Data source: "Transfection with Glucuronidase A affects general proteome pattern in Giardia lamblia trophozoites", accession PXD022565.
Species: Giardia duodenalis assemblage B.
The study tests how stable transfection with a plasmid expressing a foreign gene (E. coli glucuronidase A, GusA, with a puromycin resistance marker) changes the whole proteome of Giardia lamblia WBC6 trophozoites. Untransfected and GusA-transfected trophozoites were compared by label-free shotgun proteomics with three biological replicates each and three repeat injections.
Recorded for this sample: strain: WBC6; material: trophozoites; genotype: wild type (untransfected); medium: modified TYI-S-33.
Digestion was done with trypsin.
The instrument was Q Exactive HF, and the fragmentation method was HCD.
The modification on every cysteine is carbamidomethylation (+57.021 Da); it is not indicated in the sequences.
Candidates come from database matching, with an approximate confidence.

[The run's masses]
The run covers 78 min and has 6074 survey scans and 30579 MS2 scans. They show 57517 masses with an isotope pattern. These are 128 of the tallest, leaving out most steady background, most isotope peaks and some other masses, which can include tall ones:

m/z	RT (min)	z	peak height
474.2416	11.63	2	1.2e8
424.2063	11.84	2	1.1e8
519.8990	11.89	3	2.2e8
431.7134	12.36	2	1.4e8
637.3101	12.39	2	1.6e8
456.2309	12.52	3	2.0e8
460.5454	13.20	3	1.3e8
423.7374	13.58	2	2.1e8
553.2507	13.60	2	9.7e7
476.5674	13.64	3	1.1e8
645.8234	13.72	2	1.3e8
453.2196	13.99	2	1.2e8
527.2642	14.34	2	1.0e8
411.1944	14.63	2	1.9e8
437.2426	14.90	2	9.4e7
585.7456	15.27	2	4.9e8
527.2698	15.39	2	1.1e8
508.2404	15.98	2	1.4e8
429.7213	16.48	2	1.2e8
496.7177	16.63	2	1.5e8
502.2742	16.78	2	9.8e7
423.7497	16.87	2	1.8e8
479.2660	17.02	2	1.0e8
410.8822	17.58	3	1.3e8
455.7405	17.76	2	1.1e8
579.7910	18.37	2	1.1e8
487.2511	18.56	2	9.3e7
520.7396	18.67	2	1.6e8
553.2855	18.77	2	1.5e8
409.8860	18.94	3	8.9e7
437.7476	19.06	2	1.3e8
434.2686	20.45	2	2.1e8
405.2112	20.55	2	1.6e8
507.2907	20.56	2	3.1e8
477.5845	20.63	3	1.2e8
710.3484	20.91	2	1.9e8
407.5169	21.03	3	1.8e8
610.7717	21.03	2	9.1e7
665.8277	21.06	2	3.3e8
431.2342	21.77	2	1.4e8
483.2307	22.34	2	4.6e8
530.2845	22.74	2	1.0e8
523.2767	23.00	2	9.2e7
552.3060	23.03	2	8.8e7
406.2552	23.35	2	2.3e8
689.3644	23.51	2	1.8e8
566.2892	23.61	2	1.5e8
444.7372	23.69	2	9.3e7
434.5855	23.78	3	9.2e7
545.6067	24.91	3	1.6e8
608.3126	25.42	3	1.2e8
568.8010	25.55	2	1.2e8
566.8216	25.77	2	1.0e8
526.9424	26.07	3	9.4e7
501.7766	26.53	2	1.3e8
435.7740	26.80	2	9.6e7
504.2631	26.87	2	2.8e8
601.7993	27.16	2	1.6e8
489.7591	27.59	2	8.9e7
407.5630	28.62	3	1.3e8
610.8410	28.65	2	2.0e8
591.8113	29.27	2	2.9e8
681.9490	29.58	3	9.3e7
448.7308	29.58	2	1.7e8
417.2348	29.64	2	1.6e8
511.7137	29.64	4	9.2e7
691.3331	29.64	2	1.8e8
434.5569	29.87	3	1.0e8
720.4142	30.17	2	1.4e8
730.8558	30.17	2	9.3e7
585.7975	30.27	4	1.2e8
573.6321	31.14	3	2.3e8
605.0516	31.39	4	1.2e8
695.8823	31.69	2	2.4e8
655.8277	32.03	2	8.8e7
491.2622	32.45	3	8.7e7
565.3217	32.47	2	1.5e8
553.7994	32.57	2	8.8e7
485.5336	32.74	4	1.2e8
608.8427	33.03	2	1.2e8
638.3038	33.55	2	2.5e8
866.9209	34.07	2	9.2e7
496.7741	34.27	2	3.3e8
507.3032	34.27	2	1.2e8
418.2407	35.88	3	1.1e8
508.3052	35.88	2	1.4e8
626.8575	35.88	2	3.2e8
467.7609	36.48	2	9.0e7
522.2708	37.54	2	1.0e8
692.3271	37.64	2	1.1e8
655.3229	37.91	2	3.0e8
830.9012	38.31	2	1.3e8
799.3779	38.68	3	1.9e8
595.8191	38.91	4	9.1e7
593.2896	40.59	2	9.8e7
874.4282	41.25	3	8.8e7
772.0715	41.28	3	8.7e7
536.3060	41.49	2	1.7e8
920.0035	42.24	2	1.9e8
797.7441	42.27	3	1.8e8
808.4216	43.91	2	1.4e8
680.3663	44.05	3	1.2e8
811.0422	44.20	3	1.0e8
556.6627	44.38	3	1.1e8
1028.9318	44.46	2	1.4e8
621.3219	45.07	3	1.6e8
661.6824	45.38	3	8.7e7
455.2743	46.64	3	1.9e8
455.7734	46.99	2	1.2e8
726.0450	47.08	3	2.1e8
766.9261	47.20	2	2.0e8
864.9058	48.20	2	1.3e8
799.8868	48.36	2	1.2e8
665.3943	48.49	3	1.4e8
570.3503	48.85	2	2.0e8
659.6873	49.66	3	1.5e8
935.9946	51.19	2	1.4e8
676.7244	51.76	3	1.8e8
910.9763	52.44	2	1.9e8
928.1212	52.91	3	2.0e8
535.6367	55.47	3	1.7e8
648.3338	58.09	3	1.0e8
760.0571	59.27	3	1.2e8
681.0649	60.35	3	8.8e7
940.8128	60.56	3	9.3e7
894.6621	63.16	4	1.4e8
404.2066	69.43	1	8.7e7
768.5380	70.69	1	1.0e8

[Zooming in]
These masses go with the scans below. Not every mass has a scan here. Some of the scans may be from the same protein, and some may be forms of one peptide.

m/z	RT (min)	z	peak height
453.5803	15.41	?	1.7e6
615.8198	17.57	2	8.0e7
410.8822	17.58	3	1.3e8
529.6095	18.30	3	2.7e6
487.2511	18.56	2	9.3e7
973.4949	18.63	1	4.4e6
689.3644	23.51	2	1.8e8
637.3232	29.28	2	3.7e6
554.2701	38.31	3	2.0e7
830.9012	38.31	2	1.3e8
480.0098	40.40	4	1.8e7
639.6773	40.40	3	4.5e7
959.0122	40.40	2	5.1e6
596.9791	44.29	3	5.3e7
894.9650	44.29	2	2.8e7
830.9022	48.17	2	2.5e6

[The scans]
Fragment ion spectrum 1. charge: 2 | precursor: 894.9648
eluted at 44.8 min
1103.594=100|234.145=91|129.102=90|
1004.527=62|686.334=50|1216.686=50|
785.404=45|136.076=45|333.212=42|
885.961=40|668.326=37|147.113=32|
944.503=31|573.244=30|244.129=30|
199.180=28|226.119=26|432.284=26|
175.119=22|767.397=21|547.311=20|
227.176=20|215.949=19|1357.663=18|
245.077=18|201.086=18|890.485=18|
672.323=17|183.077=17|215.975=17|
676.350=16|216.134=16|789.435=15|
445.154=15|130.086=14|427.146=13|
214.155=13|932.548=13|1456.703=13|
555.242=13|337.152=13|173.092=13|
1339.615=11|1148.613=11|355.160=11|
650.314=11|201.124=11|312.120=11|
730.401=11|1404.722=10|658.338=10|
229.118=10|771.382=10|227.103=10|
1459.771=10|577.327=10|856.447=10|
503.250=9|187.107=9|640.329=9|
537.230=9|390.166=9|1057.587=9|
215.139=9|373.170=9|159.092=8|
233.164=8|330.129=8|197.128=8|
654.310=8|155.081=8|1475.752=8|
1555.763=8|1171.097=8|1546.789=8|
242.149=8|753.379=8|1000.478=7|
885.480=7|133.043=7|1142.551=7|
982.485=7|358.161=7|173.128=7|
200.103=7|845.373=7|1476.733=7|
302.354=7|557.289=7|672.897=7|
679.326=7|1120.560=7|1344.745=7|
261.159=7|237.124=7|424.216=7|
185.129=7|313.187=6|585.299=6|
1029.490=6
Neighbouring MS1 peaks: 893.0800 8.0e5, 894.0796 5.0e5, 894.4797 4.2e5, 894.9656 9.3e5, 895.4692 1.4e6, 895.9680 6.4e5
Putative peptide: EAEDKIVNTLEDVVSK (prob. 0.99)
Source protein: Beta-giardin (QR46_3382, A0A132NR71)
Fragment matches: y1-H2O 129.102, y1-NH3 130.086, y1 147.113, a2 173.092, b2-H2O 183.077, int. VS 187.107, int. TL-H2O 197.128, b2 201.086, int. TL 215.139, y2-H2O 216.134, y2 234.145, int. DK 244.129, int. ED 245.077, b3-H2O 312.120, b3 330.129, y3 333.212, int. EDK-H2O 355.160, int. LED 358.161, int. EDK 373.170, b4-H2O 427.146, y4 432.284, b4 445.154, y5 547.311, b5-H2O 555.242, b10++ 557.289, b5 573.244, y6-H2O 658.338, b6-H2O 668.326, y12++ 672.897, y6 676.350, b12++ 679.326, b6 686.334, y13++ 730.401, b7-H2O 767.397, b7 785.404, y7 789.435, precursor-H2O++ 885.961, y8 890.485, b9-H2O 982.485, b9 1000.478, y9 1004.527, y10 1103.594, y11 1216.686, b12-H2O 1339.615, b12 1357.663, b13 1456.703, b14 1555.763

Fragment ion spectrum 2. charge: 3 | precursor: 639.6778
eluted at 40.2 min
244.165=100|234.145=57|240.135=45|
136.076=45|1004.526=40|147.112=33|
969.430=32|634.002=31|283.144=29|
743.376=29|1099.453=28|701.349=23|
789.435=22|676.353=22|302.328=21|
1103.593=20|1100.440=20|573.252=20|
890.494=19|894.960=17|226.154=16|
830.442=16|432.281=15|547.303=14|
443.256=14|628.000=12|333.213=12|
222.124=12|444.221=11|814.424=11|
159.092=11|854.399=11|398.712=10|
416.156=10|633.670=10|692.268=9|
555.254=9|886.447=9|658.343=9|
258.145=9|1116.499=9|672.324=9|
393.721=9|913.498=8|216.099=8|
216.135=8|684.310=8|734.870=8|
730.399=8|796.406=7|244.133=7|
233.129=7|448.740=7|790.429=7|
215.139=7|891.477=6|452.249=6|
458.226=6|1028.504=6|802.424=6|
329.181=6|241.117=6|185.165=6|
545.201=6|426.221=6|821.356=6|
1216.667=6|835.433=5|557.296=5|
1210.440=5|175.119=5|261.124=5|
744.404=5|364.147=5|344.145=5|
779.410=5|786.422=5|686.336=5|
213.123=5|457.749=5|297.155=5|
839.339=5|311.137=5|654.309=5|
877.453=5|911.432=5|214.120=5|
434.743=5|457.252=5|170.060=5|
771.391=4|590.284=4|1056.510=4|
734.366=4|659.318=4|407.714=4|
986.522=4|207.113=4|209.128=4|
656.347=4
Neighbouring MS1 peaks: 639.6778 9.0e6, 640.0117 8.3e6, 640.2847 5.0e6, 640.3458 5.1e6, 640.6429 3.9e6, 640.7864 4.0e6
Relative to scan 1, the neutral mass is about 128.10 Da heavier. Recurring here: that scan's y4, y5, y6, y7, y9, y10, y11 and y13++. Shifted by that mass: scan 1's b2 to 329.181 (b3 here), b3 to 458.226 (b4 here), b4 to 573.252 (b5 here), b5 to 701.349 (b6 here), b6 to 814.424 (b7 here).
Putative peptide: KEAEDKIVNTLEDVVSK (prob. 0.99)
Source protein: Beta-giardin (QR46_3382, A0A132NR71)
Fragment matches: y1 147.112, int. VN 214.120, int. TL 215.139, int. NT 216.099, y2-H2O 216.135, y2 234.145, b2-H2O 240.135, b2-NH3 241.117, b2 258.145, b3 329.181, y3 333.213, int. EDV 344.145, b7-H2O++ 398.712, b7++ 407.714, y4 432.281, b8-NH3++ 448.740, b8++ 457.252, b4 458.226, y5 547.303, b5 573.252, precursor-H2O+++ 633.670, precursor-NH3+++ 634.002, y6-H2O 658.343, y6-NH3 659.318, y6 676.353, b6 701.349, y13++ 730.399, b13-H2O++ 734.366, b13-NH3++ 734.870, b13++ 743.376, y7 789.435, b7 814.424, y15++ 830.442, b16-NH3++ 877.453, y16-NH3++ 886.447, y16++ 894.960, b8 913.498, y9-H2O 986.522, y9 1004.526, y10 1103.593, y11 1216.667

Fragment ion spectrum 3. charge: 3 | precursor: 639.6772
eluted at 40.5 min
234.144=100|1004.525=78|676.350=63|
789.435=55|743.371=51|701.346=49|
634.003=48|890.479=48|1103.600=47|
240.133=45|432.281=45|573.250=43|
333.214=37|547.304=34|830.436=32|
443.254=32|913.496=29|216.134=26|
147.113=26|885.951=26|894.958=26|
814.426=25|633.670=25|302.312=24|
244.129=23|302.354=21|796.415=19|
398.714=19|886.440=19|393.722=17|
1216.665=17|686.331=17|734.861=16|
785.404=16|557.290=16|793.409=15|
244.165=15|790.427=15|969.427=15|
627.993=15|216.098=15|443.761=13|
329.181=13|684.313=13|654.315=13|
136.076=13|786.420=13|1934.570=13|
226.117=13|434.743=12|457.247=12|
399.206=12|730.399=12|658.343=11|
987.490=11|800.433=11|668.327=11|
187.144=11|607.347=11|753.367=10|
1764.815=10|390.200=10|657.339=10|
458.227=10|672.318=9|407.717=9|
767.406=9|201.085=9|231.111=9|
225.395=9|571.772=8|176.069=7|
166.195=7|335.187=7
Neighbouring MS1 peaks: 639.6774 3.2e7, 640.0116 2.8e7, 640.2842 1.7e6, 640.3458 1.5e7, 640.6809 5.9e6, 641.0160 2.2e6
Same precursor as scan 2 and at about the same time. Recurring here: that scan's y6, y7, y9, y10, y11, y13++, y15++ and y16++.
Putative peptide: KEAEDKIVNTLEDVVSK (prob. 0.99)
Source protein: Beta-giardin (QR46_3382, A0A132NR71)
Fragment matches: y1 147.113, int. EA 201.085, int. NT 216.098, y2-H2O 216.134, y2 234.144, b2-H2O 240.133, int. DK 244.129, b3 329.181, y3 333.214, b7-H2O++ 398.714, b7-NH3++ 399.206, b7++ 407.717, y4 432.281, b8++ 457.247, b4 458.227, y5 547.304, b5 573.250, precursor-H2O+++ 633.670, precursor-NH3+++ 634.003, y6-H2O 658.343, y6 676.350, b6-NH3 684.313, b6 701.346, y13++ 730.399, b13-NH3++ 734.861, b13++ 743.371, y14-NH3++ 786.420, y7 789.435, b7-H2O 796.415, b7 814.426, y15++ 830.436, b16++ 885.951, y16-NH3++ 886.440, y8 890.479, y16++ 894.958, b8 913.496, y9-NH3 987.490, y9 1004.525, y10 1103.600, y11 1216.665

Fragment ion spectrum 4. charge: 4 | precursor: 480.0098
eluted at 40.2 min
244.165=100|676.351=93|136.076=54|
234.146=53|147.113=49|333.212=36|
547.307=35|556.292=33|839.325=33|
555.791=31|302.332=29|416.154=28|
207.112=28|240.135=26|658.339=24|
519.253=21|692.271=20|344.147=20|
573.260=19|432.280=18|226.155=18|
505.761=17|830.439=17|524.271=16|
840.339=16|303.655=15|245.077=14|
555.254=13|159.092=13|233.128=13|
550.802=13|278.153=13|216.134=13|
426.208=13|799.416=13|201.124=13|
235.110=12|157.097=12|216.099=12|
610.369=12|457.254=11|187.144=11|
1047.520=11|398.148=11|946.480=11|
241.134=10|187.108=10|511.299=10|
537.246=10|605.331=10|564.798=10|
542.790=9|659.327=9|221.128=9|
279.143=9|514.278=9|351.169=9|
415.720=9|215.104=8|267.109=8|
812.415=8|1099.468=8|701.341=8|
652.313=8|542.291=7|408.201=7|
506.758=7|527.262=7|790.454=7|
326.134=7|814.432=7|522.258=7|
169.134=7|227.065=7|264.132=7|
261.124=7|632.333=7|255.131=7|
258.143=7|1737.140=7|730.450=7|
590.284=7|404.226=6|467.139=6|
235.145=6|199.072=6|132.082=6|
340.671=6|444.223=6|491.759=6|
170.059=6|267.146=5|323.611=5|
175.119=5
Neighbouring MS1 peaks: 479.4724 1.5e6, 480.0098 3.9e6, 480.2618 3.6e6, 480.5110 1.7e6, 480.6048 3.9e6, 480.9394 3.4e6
Same neutral mass as scan 3, in a different charge state and at about the same time. Shared peaks include scan 3's b8++, y1, y2, y3, y4, y5, y6 and y15++.
Putative peptide: KEAEDKIVNTLEDVVSK (prob. 0.99)
Source protein: Beta-giardin (QR46_3382, A0A132NR71)
Fragment matches: y1 147.113, y2-H2O 216.134, y2 234.146, b2-H2O 240.135, b2 258.143, int. EDV-H2O 326.134, y3 333.212, int. EDV 344.147, y4 432.280, b8++ 457.254, b9-NH3++ 505.761, b9++ 514.278, y5 547.307, b10-H2O++ 555.791, b10-NH3++ 556.292, b10++ 564.798, b5 573.260, y6-H2O 658.339, y6-NH3 659.327, y6 676.351, b6 701.341, b7 814.432, y15++ 830.439
Likely also present: LFLHVPTIDTQR (3+), giving y1 175.119, y3 404.226, b4 511.299, y4 519.253, b5 610.369, y5 632.333

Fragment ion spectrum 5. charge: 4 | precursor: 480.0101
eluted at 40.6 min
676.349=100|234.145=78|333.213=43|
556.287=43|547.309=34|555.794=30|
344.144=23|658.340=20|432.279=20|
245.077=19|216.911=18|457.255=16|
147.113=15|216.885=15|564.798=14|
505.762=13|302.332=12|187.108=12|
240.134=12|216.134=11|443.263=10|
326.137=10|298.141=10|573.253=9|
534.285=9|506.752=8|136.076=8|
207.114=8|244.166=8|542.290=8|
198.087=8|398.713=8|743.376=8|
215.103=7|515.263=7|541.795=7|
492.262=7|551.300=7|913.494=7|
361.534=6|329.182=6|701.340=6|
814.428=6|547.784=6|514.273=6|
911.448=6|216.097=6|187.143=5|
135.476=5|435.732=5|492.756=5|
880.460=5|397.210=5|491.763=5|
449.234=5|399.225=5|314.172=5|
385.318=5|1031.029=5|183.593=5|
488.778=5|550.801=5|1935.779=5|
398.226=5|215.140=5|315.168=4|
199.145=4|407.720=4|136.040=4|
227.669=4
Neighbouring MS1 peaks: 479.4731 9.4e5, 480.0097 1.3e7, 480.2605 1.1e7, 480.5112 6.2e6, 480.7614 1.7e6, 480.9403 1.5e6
The same neutral mass as scan 2, in a different charge state and at about the same time. Shared peaks include that scan's b8++, b13++, y1, y2, y3, y4, y5 and y6.
Putative peptide: KEAEDKIVNTLEDVVSK (prob. 0.99)
Source protein: Beta-giardin (QR46_3382, A0A132NR71)
Fragment matches: y1 147.113, int. VS 187.108, int. TL-CO 187.143, int. NT-H2O 198.087, int. VV 199.145, int. DV 215.103, int. TL 215.140, int. NT 216.097, y2-H2O 216.134, y2 234.145, b2-H2O 240.134, int. ED 245.077, int. DVV 314.172, int. VNT 315.168, b3 329.182, y3 333.213, int. EDV 344.144, b7-H2O++ 398.713, b7++ 407.720, y4 432.279, b8++ 457.255, b9-NH3++ 505.762, b9++ 514.273, y5 547.309, b10-H2O++ 555.794, b10-NH3++ 556.287, b10++ 564.798, b5 573.253, y6-H2O 658.340, y6 676.349, b6 701.340, b13++ 743.376, b7 814.428, b8 913.494

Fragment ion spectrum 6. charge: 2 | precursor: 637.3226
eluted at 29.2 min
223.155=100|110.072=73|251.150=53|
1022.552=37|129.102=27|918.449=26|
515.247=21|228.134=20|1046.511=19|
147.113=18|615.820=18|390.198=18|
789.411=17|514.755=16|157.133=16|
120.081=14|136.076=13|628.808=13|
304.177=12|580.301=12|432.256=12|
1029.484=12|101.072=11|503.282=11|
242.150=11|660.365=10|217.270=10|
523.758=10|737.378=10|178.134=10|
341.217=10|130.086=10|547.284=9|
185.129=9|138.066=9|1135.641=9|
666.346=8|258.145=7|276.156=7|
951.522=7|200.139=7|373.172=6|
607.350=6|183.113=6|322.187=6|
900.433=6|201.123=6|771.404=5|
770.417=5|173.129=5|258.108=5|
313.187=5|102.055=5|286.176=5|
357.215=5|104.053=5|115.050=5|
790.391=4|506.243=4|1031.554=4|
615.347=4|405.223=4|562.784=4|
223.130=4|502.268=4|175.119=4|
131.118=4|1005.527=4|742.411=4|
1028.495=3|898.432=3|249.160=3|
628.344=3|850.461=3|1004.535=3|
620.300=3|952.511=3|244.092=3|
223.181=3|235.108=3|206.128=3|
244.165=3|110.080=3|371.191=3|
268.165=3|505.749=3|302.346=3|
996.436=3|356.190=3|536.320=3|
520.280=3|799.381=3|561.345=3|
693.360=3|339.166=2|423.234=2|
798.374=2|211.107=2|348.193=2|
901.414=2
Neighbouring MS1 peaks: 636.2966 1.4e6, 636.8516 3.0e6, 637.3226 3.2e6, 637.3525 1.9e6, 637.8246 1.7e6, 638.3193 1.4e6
Putative peptide: (+43.01)-AIQEEIDREK (prob. 0.80)
Source protein: Beta-giardin (QR46_3382, A0A132NR71), if the peptide is right
Fragment matches: Imm-Q 101.072, Imm-E 102.055, b1 115.050, y1-H2O 129.102, y1-NH3 130.086, y1 147.113, a2 200.139, b2 228.134, y2-H2O 258.145, y2 276.156, b3-NH3 339.166, b3 356.190, int. IQE 371.191, y3 432.256, y8-H2O++ 514.755, y8-NH3++ 515.247, y8++ 523.758, y4 547.284, y9++ 580.301, precursor-NH3++ 628.808, y5 660.365, y6-H2O 771.404, y6 789.411, y7 918.449, y8-H2O 1028.495, y8-NH3 1029.484, y8 1046.511

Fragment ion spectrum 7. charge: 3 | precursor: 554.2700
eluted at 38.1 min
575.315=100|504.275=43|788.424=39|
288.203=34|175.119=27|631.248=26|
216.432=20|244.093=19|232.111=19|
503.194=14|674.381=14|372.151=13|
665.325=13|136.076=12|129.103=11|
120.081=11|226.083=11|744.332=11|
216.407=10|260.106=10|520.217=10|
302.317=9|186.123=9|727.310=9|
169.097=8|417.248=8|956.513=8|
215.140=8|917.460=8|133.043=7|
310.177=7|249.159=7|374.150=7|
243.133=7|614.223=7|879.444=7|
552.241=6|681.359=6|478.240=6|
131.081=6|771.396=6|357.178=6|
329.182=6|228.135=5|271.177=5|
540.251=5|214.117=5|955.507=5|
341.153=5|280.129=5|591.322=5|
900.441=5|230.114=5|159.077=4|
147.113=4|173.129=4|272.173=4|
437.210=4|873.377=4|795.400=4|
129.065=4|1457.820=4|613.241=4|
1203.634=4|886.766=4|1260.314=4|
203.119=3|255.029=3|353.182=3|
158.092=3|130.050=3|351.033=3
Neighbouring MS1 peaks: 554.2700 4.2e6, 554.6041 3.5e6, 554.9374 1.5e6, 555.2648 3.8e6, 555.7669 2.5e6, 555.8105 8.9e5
Putative peptide: CVNEQLENVASEIR (prob. 0.99)
Source protein: Beta-giardin (QR46_3382, A0A132NR71)
Fragment matches: int. AS-CO 131.081, a1 133.043, y1-NH3 158.092, int. AS 159.077, y1 175.119, int. VN-CO 186.123, int. VN 214.117, int. LE-CO 215.140, int. NE-H2O 226.083, a2 232.111, int. LE 243.133, int. NE 244.093, b2 260.106, y2-NH3 271.177, y2 288.203, y6-NH3++ 329.182, int. LEN 357.178, int. NEQ 372.151, b3 374.150, y3 417.248, b4 503.194, y4 504.275, y5 575.315, b5-H2O 613.241, b5-NH3 614.223, b5 631.248, y6 674.381, b6-NH3 727.310, b6 744.332, y7-NH3 771.396, y7 788.424, b7 873.377, y8-NH3 900.441, y8 917.460

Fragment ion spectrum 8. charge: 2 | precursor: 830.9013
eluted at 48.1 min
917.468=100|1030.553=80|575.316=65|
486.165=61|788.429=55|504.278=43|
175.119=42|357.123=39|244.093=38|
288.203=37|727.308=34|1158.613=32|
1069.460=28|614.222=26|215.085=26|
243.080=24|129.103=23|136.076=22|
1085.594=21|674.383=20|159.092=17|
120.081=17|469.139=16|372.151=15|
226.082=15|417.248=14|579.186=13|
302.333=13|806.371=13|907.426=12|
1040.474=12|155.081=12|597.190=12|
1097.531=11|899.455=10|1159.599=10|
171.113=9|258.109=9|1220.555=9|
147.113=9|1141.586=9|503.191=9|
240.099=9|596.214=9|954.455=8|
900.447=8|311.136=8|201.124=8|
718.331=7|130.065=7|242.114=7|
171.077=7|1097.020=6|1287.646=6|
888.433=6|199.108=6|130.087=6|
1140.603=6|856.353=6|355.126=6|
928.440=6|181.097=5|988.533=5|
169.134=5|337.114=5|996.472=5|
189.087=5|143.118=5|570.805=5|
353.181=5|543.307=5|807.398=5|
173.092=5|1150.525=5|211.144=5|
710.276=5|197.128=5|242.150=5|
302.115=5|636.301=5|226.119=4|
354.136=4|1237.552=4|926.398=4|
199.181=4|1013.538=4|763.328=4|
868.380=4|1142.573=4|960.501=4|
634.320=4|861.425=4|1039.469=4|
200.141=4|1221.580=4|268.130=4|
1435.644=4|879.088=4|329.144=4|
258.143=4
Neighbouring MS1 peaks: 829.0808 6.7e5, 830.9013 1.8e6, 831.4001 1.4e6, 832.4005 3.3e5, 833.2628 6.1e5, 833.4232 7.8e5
The same neutral mass as scan 7, in a different charge state, but 10 min later. Shared peaks include that scan's y1, y2, y3, y4, y5, y6, y7 and y8.
Putative peptide: CVNEQLENVASEIR (prob. 0.99)
Source protein: Beta-giardin (QR46_3382, A0A132NR71)
Fragment matches: int. VA-CO 143.118, int. VA 171.113, y1 175.119, int. NE-H2O 226.082, int. EQ-H2O 240.099, int. QL 242.150, int. NE 244.093, int. EQ 258.109, int. VAS 258.143, y2 288.203, b3-NH3 357.123, int. NEQ 372.151, y3 417.248, b4-NH3 486.165, b4 503.191, y4 504.278, y10-H2O++ 570.805, y5 575.316, b5-NH3 614.222, y6 674.383, b6-NH3 727.308, y7 788.429, b7-NH3 856.353, y8-H2O 899.455, y8-NH3 900.447, y8 917.468, y9 1030.553, b9-NH3 1069.460, y10-H2O 1140.603, y10-NH3 1141.586, y10 1158.613, y11 1287.646

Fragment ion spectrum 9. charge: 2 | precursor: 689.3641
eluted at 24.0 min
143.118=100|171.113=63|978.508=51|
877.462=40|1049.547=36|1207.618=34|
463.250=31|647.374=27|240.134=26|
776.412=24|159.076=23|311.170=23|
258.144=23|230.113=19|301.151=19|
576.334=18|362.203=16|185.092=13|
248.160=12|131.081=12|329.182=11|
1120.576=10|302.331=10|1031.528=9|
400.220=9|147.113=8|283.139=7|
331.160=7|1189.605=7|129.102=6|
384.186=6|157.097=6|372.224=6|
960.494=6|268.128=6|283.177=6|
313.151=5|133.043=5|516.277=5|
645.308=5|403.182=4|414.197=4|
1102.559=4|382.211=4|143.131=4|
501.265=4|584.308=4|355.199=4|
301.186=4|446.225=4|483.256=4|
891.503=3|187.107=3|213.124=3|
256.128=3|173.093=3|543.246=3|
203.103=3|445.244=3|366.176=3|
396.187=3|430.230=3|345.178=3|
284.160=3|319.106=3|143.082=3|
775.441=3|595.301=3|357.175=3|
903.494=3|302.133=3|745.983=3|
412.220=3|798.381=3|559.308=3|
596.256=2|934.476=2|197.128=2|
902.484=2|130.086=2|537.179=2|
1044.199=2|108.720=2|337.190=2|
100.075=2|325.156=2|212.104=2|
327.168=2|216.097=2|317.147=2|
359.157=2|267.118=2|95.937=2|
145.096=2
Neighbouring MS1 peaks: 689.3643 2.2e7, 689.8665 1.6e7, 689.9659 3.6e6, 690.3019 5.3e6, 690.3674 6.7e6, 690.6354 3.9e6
Putative peptide: AVSAATTEALTNTK (prob. 0.99)
Source protein: Beta-giardin (QR46_3382, A0A132NR71)
Fragment matches: y1-H2O 129.102, y1-NH3 130.086, int. SA-CO 131.081, int. AA 143.082, a2 143.118, int. AT-CO 145.096, y1 147.113, int. SA 159.076, b2 171.113, int. AT 173.093, int. TT-H2O 185.092, int. VS 187.107, int. TT 203.103, int. SAA-H2O 212.104, int. TN 216.097, int. SAA 230.113, b3-H2O 240.134, y2 248.160, b3 258.144, a4 301.186, int. TEA 302.133, b4-H2O 311.170, int. TNT 317.147, b4 329.182, int. SAAT 331.160, y3-NH3 345.178, y3 362.203, a5 372.224, b5-H2O 382.211, b5 400.220, int. ATTE 403.182, y8-H2O++ 430.230, y4-H2O 445.244, y4-NH3 446.225, y4 463.250, b6-H2O 483.256, b6 501.265, y5-NH3 559.308, y5 576.334, b7-H2O 584.308, y12-H2O++ 595.301, y6 647.374, y7 776.412, y8 877.462, y9-H2O 960.494, y9 978.508, y10-H2O 1031.528, y10 1049.547, y11 1120.576, y12-H2O 1189.605, y12 1207.618

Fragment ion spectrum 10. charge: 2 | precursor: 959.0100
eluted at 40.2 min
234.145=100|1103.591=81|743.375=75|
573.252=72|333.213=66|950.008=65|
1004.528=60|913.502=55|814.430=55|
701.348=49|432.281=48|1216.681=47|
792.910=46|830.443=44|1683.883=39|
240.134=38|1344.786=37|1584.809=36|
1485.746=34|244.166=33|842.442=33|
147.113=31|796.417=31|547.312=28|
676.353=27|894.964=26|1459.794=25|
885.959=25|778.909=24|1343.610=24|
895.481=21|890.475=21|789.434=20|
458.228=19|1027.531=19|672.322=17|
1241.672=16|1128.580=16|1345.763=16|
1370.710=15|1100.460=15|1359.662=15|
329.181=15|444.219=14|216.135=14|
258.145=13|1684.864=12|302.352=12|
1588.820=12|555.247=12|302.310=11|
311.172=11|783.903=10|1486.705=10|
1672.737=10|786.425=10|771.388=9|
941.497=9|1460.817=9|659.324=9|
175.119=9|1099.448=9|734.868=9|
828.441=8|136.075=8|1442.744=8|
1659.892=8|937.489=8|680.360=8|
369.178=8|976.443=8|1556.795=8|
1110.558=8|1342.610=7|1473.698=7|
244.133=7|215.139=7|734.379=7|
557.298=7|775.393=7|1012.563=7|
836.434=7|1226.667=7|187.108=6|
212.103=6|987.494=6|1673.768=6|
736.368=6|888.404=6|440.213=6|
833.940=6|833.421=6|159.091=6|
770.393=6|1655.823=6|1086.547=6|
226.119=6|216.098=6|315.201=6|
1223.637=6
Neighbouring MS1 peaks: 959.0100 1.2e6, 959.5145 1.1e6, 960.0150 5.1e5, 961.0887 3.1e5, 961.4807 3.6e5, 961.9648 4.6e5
The same neutral mass as scan 3, in a different charge state and at about the same time. Shared peaks include scan 3's y6, y7, y8, y9, y10, y11, y15++ and y16++.
Putative peptide: KEAEDKIVNTLEDVVSK (prob. 0.99)
Source protein: Beta-giardin (QR46_3382, A0A132NR71)
Fragment matches: y1 147.113, int. VS 187.108, int. TL 215.139, int. NT 216.098, y2-H2O 216.135, y2 234.145, b2-H2O 240.134, b2 258.145, b3-H2O 311.172, y3-H2O 315.201, b3 329.181, y3 333.213, y4 432.281, b4-H2O 440.213, b4 458.228, y5 547.312, b5-H2O 555.247, b5 573.252, y6-NH3 659.324, y6 676.353, b6 701.348, b13-H2O++ 734.379, b13-NH3++ 734.868, b13++ 743.375, b14-H2O++ 783.903, y7 789.434, b14++ 792.910, b7-H2O 796.417, b7 814.430, y15++ 830.443, b15-NH3++ 833.940, b15++ 842.442, b16++ 885.959, y8 890.475, y16++ 894.964, b8-H2O 895.481, b8 913.502, precursor-H2O++ 950.008, y9-NH3 987.494, y9 1004.528, b9 1027.531, y10 1103.591, b10 1128.580, y11 1216.681, b11 1241.672, y12 1344.786, b12 1370.710, y13 1459.794, b13 1485.746, b14 1584.809, y14 1588.820, y15 1659.892, b15 1683.883

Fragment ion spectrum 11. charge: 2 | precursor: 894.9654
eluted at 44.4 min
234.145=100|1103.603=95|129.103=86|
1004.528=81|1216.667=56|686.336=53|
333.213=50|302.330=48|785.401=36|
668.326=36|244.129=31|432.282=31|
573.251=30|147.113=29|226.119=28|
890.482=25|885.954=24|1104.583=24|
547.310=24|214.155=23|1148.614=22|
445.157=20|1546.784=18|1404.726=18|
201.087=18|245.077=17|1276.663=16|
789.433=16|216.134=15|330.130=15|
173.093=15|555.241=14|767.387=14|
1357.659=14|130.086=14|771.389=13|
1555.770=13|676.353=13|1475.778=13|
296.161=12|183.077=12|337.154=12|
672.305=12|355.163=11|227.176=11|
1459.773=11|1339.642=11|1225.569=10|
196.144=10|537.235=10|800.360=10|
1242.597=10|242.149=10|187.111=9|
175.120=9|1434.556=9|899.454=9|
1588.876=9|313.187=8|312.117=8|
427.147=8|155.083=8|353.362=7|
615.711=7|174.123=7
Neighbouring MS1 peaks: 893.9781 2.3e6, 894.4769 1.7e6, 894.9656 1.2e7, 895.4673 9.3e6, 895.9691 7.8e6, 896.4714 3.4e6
Same precursor as scan 1 and at about the same time. Shared peaks include that scan's y4, y5, y6, y7, y8, y9, y10 and y11.
Putative peptide: EAEDKIVNTLEDVVSK (prob. 0.99)
Source protein: Beta-giardin (QR46_3382, A0A132NR71)
Fragment matches: y1-H2O 129.103, y1-NH3 130.086, y1 147.113, a2 173.093, b2-H2O 183.077, b2 201.087, y2-H2O 216.134, y2 234.145, int. DK 244.129, int. ED 245.077, b3-H2O 312.117, b3 330.130, y3 333.213, b4-H2O 427.147, y4 432.282, b4 445.157, y5 547.310, b5-H2O 555.241, b5 573.251, b6-H2O 668.326, y6 676.353, b6 686.336, b7-H2O 767.387, b7 785.401, y7 789.433, precursor-H2O++ 885.954, y8 890.482, b8 899.454, y9 1004.528, y10 1103.603, y11 1216.667, b12-H2O 1339.642, b12 1357.659, b14 1555.770

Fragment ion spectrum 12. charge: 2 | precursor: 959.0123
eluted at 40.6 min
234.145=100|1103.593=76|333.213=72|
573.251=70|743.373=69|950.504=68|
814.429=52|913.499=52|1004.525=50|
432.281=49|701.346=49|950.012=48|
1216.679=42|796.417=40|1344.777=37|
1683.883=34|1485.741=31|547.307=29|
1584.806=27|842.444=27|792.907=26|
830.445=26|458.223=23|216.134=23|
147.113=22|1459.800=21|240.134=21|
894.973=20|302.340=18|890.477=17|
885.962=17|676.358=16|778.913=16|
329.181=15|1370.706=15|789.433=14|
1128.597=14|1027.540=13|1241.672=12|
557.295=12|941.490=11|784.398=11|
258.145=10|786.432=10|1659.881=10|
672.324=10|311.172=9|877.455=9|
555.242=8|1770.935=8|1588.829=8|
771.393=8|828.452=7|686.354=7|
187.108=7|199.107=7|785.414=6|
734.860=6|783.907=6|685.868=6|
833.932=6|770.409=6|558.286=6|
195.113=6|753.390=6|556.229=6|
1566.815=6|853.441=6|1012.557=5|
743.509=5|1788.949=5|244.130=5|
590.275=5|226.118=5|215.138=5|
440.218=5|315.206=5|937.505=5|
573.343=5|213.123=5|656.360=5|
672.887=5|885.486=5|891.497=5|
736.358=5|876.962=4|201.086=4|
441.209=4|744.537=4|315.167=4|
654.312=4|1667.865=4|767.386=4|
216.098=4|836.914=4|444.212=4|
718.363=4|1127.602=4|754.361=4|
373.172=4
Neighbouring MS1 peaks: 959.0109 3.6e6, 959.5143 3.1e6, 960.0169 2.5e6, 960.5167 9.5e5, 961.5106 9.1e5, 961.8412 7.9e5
Same neutral mass as scan 4, at another charge and at about the same time. Recurring here: that scan's b7, y1, y2, y3, y4, y5, y6 and y15++.
Putative peptide: KEAEDKIVNTLEDVVSK (prob. 0.99)
Source protein: Beta-giardin (QR46_3382, A0A132NR71)
Fragment matches: y1 147.113, int. VS 187.108, int. EA 201.086, int. TL 215.138, int. NT 216.098, y2-H2O 216.134, y2 234.145, b2-H2O 240.134, int. DK 244.130, b2 258.145, b3-H2O 311.172, int. VNT 315.167, y3-H2O 315.206, b3 329.181, y3 333.213, int. EDK 373.172, y4 432.281, b4-H2O 440.218, b4 458.223, y5 547.307, b5-H2O 555.242, b5-NH3 556.229, b5 573.251, y12++ 672.887, y6 676.358, b12++ 685.868, b6 701.346, b13-NH3++ 734.860, b13++ 743.373, b14-H2O++ 783.907, b14-NH3++ 784.398, a7 786.432, y7 789.433, b14++ 792.907, b7-H2O 796.417, b7 814.429, y15++ 830.445, b15-NH3++ 833.932, b15++ 842.444, b16-H2O++ 876.962, b16-NH3++ 877.455, b16++ 885.962, y8 890.477, y16++ 894.973, b8 913.499, precursor-H2O++ 950.012, precursor-NH3++ 950.504, y9 1004.525, b9 1027.540, y10 1103.593, b10 1128.597, y11 1216.679, b11 1241.672, y12 1344.777, b12 1370.706, y13 1459.800, b13 1485.741, b14-H2O 1566.815, b14 1584.806, y14 1588.829, y15 1659.881, b15 1683.883

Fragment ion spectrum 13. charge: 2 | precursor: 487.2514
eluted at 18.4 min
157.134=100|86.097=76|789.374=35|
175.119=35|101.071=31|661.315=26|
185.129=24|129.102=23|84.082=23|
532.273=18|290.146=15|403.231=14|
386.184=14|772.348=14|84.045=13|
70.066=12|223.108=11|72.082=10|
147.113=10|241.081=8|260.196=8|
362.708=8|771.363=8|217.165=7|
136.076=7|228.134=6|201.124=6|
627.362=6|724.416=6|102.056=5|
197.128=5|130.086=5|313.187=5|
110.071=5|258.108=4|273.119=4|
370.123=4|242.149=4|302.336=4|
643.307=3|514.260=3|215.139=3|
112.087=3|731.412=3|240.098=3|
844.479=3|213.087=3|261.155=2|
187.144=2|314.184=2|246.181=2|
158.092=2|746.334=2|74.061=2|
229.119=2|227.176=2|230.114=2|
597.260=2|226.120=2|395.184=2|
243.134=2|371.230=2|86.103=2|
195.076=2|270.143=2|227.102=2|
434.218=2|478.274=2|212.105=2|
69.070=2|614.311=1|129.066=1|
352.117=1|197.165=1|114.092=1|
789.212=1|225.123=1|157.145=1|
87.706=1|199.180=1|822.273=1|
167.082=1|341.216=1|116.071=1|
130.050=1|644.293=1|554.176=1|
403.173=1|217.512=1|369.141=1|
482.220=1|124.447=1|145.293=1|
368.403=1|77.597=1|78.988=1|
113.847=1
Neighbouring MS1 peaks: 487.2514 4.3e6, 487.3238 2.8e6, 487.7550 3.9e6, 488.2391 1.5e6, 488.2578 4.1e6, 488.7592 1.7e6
Putative peptide: AIQEEIDR (prob. 0.99)
Source protein: Beta-giardin (QR46_3382, A0A132NR71)
Fragment matches: Imm-E-H2O 84.045, Imm-L/I 86.097, Imm-Q 101.071, Imm-E 102.056, Imm-R-NH3 112.087, a2 157.134, y1-NH3 158.092, y1 175.119, b2 185.129, int. ID-CO 201.124, int. EI-CO 215.139, int. EI-H2O 225.123, int. ID 229.119, int. QE-CO 230.114, int. QE-H2O 240.098, int. IQ 242.149, int. EI 243.134, int. QE 258.108, y2-NH3 273.119, y2 290.146, b3 313.187, y6-H2O++ 386.184, y3 403.231, y4-H2O 514.260, y4 532.273, y5-H2O 643.307, y5-NH3 644.293, y5 661.315, y6-H2O 771.363, y6-NH3 772.348, y6 789.374

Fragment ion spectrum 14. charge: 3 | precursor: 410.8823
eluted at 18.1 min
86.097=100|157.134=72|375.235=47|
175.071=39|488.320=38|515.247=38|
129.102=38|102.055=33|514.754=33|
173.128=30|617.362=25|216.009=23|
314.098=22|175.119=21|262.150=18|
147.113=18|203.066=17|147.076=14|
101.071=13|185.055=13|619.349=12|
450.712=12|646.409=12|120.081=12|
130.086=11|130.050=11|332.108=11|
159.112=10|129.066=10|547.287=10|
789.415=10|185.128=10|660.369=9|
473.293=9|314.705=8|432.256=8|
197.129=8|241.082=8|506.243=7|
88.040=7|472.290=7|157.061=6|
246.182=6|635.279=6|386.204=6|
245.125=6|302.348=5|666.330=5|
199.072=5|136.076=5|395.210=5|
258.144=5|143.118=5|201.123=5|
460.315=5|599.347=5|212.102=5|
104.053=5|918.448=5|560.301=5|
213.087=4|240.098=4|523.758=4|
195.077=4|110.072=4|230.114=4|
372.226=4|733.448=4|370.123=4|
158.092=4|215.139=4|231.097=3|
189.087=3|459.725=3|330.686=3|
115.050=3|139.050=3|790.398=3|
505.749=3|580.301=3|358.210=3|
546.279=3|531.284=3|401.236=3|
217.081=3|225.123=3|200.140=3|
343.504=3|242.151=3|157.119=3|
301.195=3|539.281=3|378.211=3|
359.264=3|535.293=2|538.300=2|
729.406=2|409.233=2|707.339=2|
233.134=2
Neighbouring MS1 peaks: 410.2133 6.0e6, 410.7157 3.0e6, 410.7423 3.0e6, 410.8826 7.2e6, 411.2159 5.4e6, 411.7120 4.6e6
Against scan 13, this peptide measures about 257.14 Da heavier. The peaks in common include scan 13's b2. Moved by the same mass: scan 13's y1 to 432.256 (y3 here), y2 to 547.287 (y4 here), y3 to 660.369 (y5 here), y4 to 789.415 (y6 here), y5 to 918.448 (y7 here).
Putative peptide: AIQEEIDREK (prob. 0.99)
Source protein: Beta-giardin (QR46_3382, A0A132NR71)
Fragment matches: Imm-L/I 86.097, Imm-D 88.040, Imm-Q 101.071, Imm-E 102.055, y1-H2O 129.102, y1-NH3 130.086, y1 147.113, a2 157.134, b2 185.128, y2-H2O 258.144, y5++ 330.686, y6-H2O++ 386.204, y6++ 395.210, y3 432.256, y7++ 459.725, y8-H2O++ 514.754, y8-NH3++ 515.247, y8++ 523.758, y4 547.287, y9++ 580.301, y5 660.369, y6 789.415, y7 918.448

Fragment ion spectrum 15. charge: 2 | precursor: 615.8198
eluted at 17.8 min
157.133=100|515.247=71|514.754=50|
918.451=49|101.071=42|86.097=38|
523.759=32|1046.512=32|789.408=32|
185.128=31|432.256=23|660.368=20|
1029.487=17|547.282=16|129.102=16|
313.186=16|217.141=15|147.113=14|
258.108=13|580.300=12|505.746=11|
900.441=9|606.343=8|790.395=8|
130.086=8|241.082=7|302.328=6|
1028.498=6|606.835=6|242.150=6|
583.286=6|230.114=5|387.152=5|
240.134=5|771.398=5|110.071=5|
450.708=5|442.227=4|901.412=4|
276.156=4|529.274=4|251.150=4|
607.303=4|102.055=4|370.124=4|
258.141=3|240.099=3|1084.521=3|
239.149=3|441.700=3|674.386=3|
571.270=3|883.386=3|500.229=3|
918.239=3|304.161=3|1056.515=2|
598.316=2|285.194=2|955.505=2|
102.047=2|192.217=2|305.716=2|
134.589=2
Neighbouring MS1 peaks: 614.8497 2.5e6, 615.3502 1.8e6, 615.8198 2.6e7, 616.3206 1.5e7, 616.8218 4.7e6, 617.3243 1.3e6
The same neutral mass as scan 14, in a different charge state and at about the same time. Shared peaks include scan 14's y1, y3, y4, y5, y6, y7, y8++ and y9++.
Putative peptide: AIQEEIDREK (prob. 0.99)
Source protein: Beta-giardin (QR46_3382, A0A132NR71)
Fragment matches: Imm-L/I 86.097, Imm-Q 101.071, Imm-E 102.055, y1-H2O 129.102, y1-NH3 130.086, y1 147.113, a2 157.133, b2 185.128, int. QE-CO 230.114, int. QE-H2O 240.099, int. IQ 242.150, int. QE 258.108, y2-H2O 258.141, y2 276.156, a3 285.194, b3 313.186, int. QEE 387.152, y3 432.256, b4 442.227, y8-H2O++ 514.754, y8-NH3++ 515.247, y8++ 523.759, y4-H2O 529.274, y4 547.282, b5 571.270, y9++ 580.300, precursor-NH3++ 607.303, y5 660.368, y6-H2O 771.398, y6 789.408, y7-H2O 900.441, y7 918.451, y8-H2O 1028.498, y8-NH3 1029.487, y8 1046.512, b9 1084.521

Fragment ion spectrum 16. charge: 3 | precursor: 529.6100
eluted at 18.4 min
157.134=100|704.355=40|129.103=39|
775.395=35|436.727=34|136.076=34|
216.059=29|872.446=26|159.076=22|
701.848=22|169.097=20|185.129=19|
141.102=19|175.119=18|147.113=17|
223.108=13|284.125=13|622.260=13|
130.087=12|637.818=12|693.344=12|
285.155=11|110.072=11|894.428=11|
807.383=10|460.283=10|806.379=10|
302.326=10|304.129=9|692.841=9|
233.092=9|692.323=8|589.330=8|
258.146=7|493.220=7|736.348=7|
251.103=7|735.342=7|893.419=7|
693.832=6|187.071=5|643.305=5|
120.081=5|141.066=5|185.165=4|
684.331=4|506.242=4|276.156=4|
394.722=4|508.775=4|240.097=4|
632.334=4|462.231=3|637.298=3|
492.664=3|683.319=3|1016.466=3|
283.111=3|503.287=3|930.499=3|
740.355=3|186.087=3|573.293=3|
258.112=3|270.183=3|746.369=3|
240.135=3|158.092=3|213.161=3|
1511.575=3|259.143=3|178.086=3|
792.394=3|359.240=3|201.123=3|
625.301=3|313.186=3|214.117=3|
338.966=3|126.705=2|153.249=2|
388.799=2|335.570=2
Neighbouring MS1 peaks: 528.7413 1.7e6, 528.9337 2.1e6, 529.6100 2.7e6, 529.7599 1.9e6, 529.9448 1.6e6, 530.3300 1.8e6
Relative to scan 14, the neutral mass is about 356.18 Da heavier. Shared peaks include scan 14's b2. Moved by the same mass, divided by the ion's charge: that scan's y1 to 503.287 (y4 here), y5++ to 508.775 (y8++ here), y6++ to 573.293 (y9++ here), y7++ to 637.818 (y10++ here), y8++ to 701.848 (y11++ here).
Putative peptide: AIQEEIDREKAER (prob. 0.99)
Source protein: Beta-giardin (QR46_3382, A0A132NR71)
Fragment matches: a2 157.134, y1-NH3 158.092, y1 175.119, b2 185.129, b3 313.186, y6++ 394.722, y4 503.287, y8++ 508.775, y9++ 573.293, y5 632.334, y10++ 637.818, y11-H2O++ 692.841, y11-NH3++ 693.344, y11++ 701.848
Likely also present: DAPADETAIR (2+), giving b2 187.071, b3 284.125, y3 359.240, y4 460.283, y5 589.330, y6 704.355, y7 775.395, y8 872.446

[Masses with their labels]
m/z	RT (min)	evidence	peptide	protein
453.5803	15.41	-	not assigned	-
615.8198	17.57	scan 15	AIQEEIDREK	Beta-giardin (A0A132NR71)
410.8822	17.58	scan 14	AIQEEIDREK	Beta-giardin (A0A132NR71)
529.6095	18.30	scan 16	AIQEEIDREKAER	Beta-giardin (A0A132NR71)
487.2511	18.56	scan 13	AIQEEIDR	Beta-giardin (A0A132NR71)
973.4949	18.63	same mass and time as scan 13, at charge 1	AIQEEIDR	Beta-giardin (A0A132NR71)
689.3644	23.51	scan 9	AVSAATTEALTNTK	Beta-giardin (A0A132NR71)
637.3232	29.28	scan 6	(+43.01)-AIQEEIDREK (uncertain)	Beta-giardin (A0A132NR71), if the peptide is right
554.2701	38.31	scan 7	CVNEQLENVASEIR	Beta-giardin (A0A132NR71)
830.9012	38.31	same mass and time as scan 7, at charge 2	CVNEQLENVASEIR	Beta-giardin (A0A132NR71)
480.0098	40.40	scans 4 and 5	KEAEDKIVNTLEDVVSK	Beta-giardin (A0A132NR71)
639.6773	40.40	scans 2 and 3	KEAEDKIVNTLEDVVSK	Beta-giardin (A0A132NR71)
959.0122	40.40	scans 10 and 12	KEAEDKIVNTLEDVVSK	Beta-giardin (A0A132NR71)
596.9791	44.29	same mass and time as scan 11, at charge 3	EAEDKIVNTLEDVVSK	Beta-giardin (A0A132NR71)
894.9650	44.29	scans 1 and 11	EAEDKIVNTLEDVVSK	Beta-giardin (A0A132NR71)
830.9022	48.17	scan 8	CVNEQLENVASEIR	Beta-giardin (A0A132NR71)

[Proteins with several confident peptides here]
- Scans 1, 2, 3, 4, 5, 7, 8, 9, 10, 11, 12, 13, 14, 15 and 16: 7 peptides of Beta-giardin (QR46_3382, A0A132NR71). These scans cover residues 210-223 and 228-271 of its 282 residues. Scan 6 may belong here too.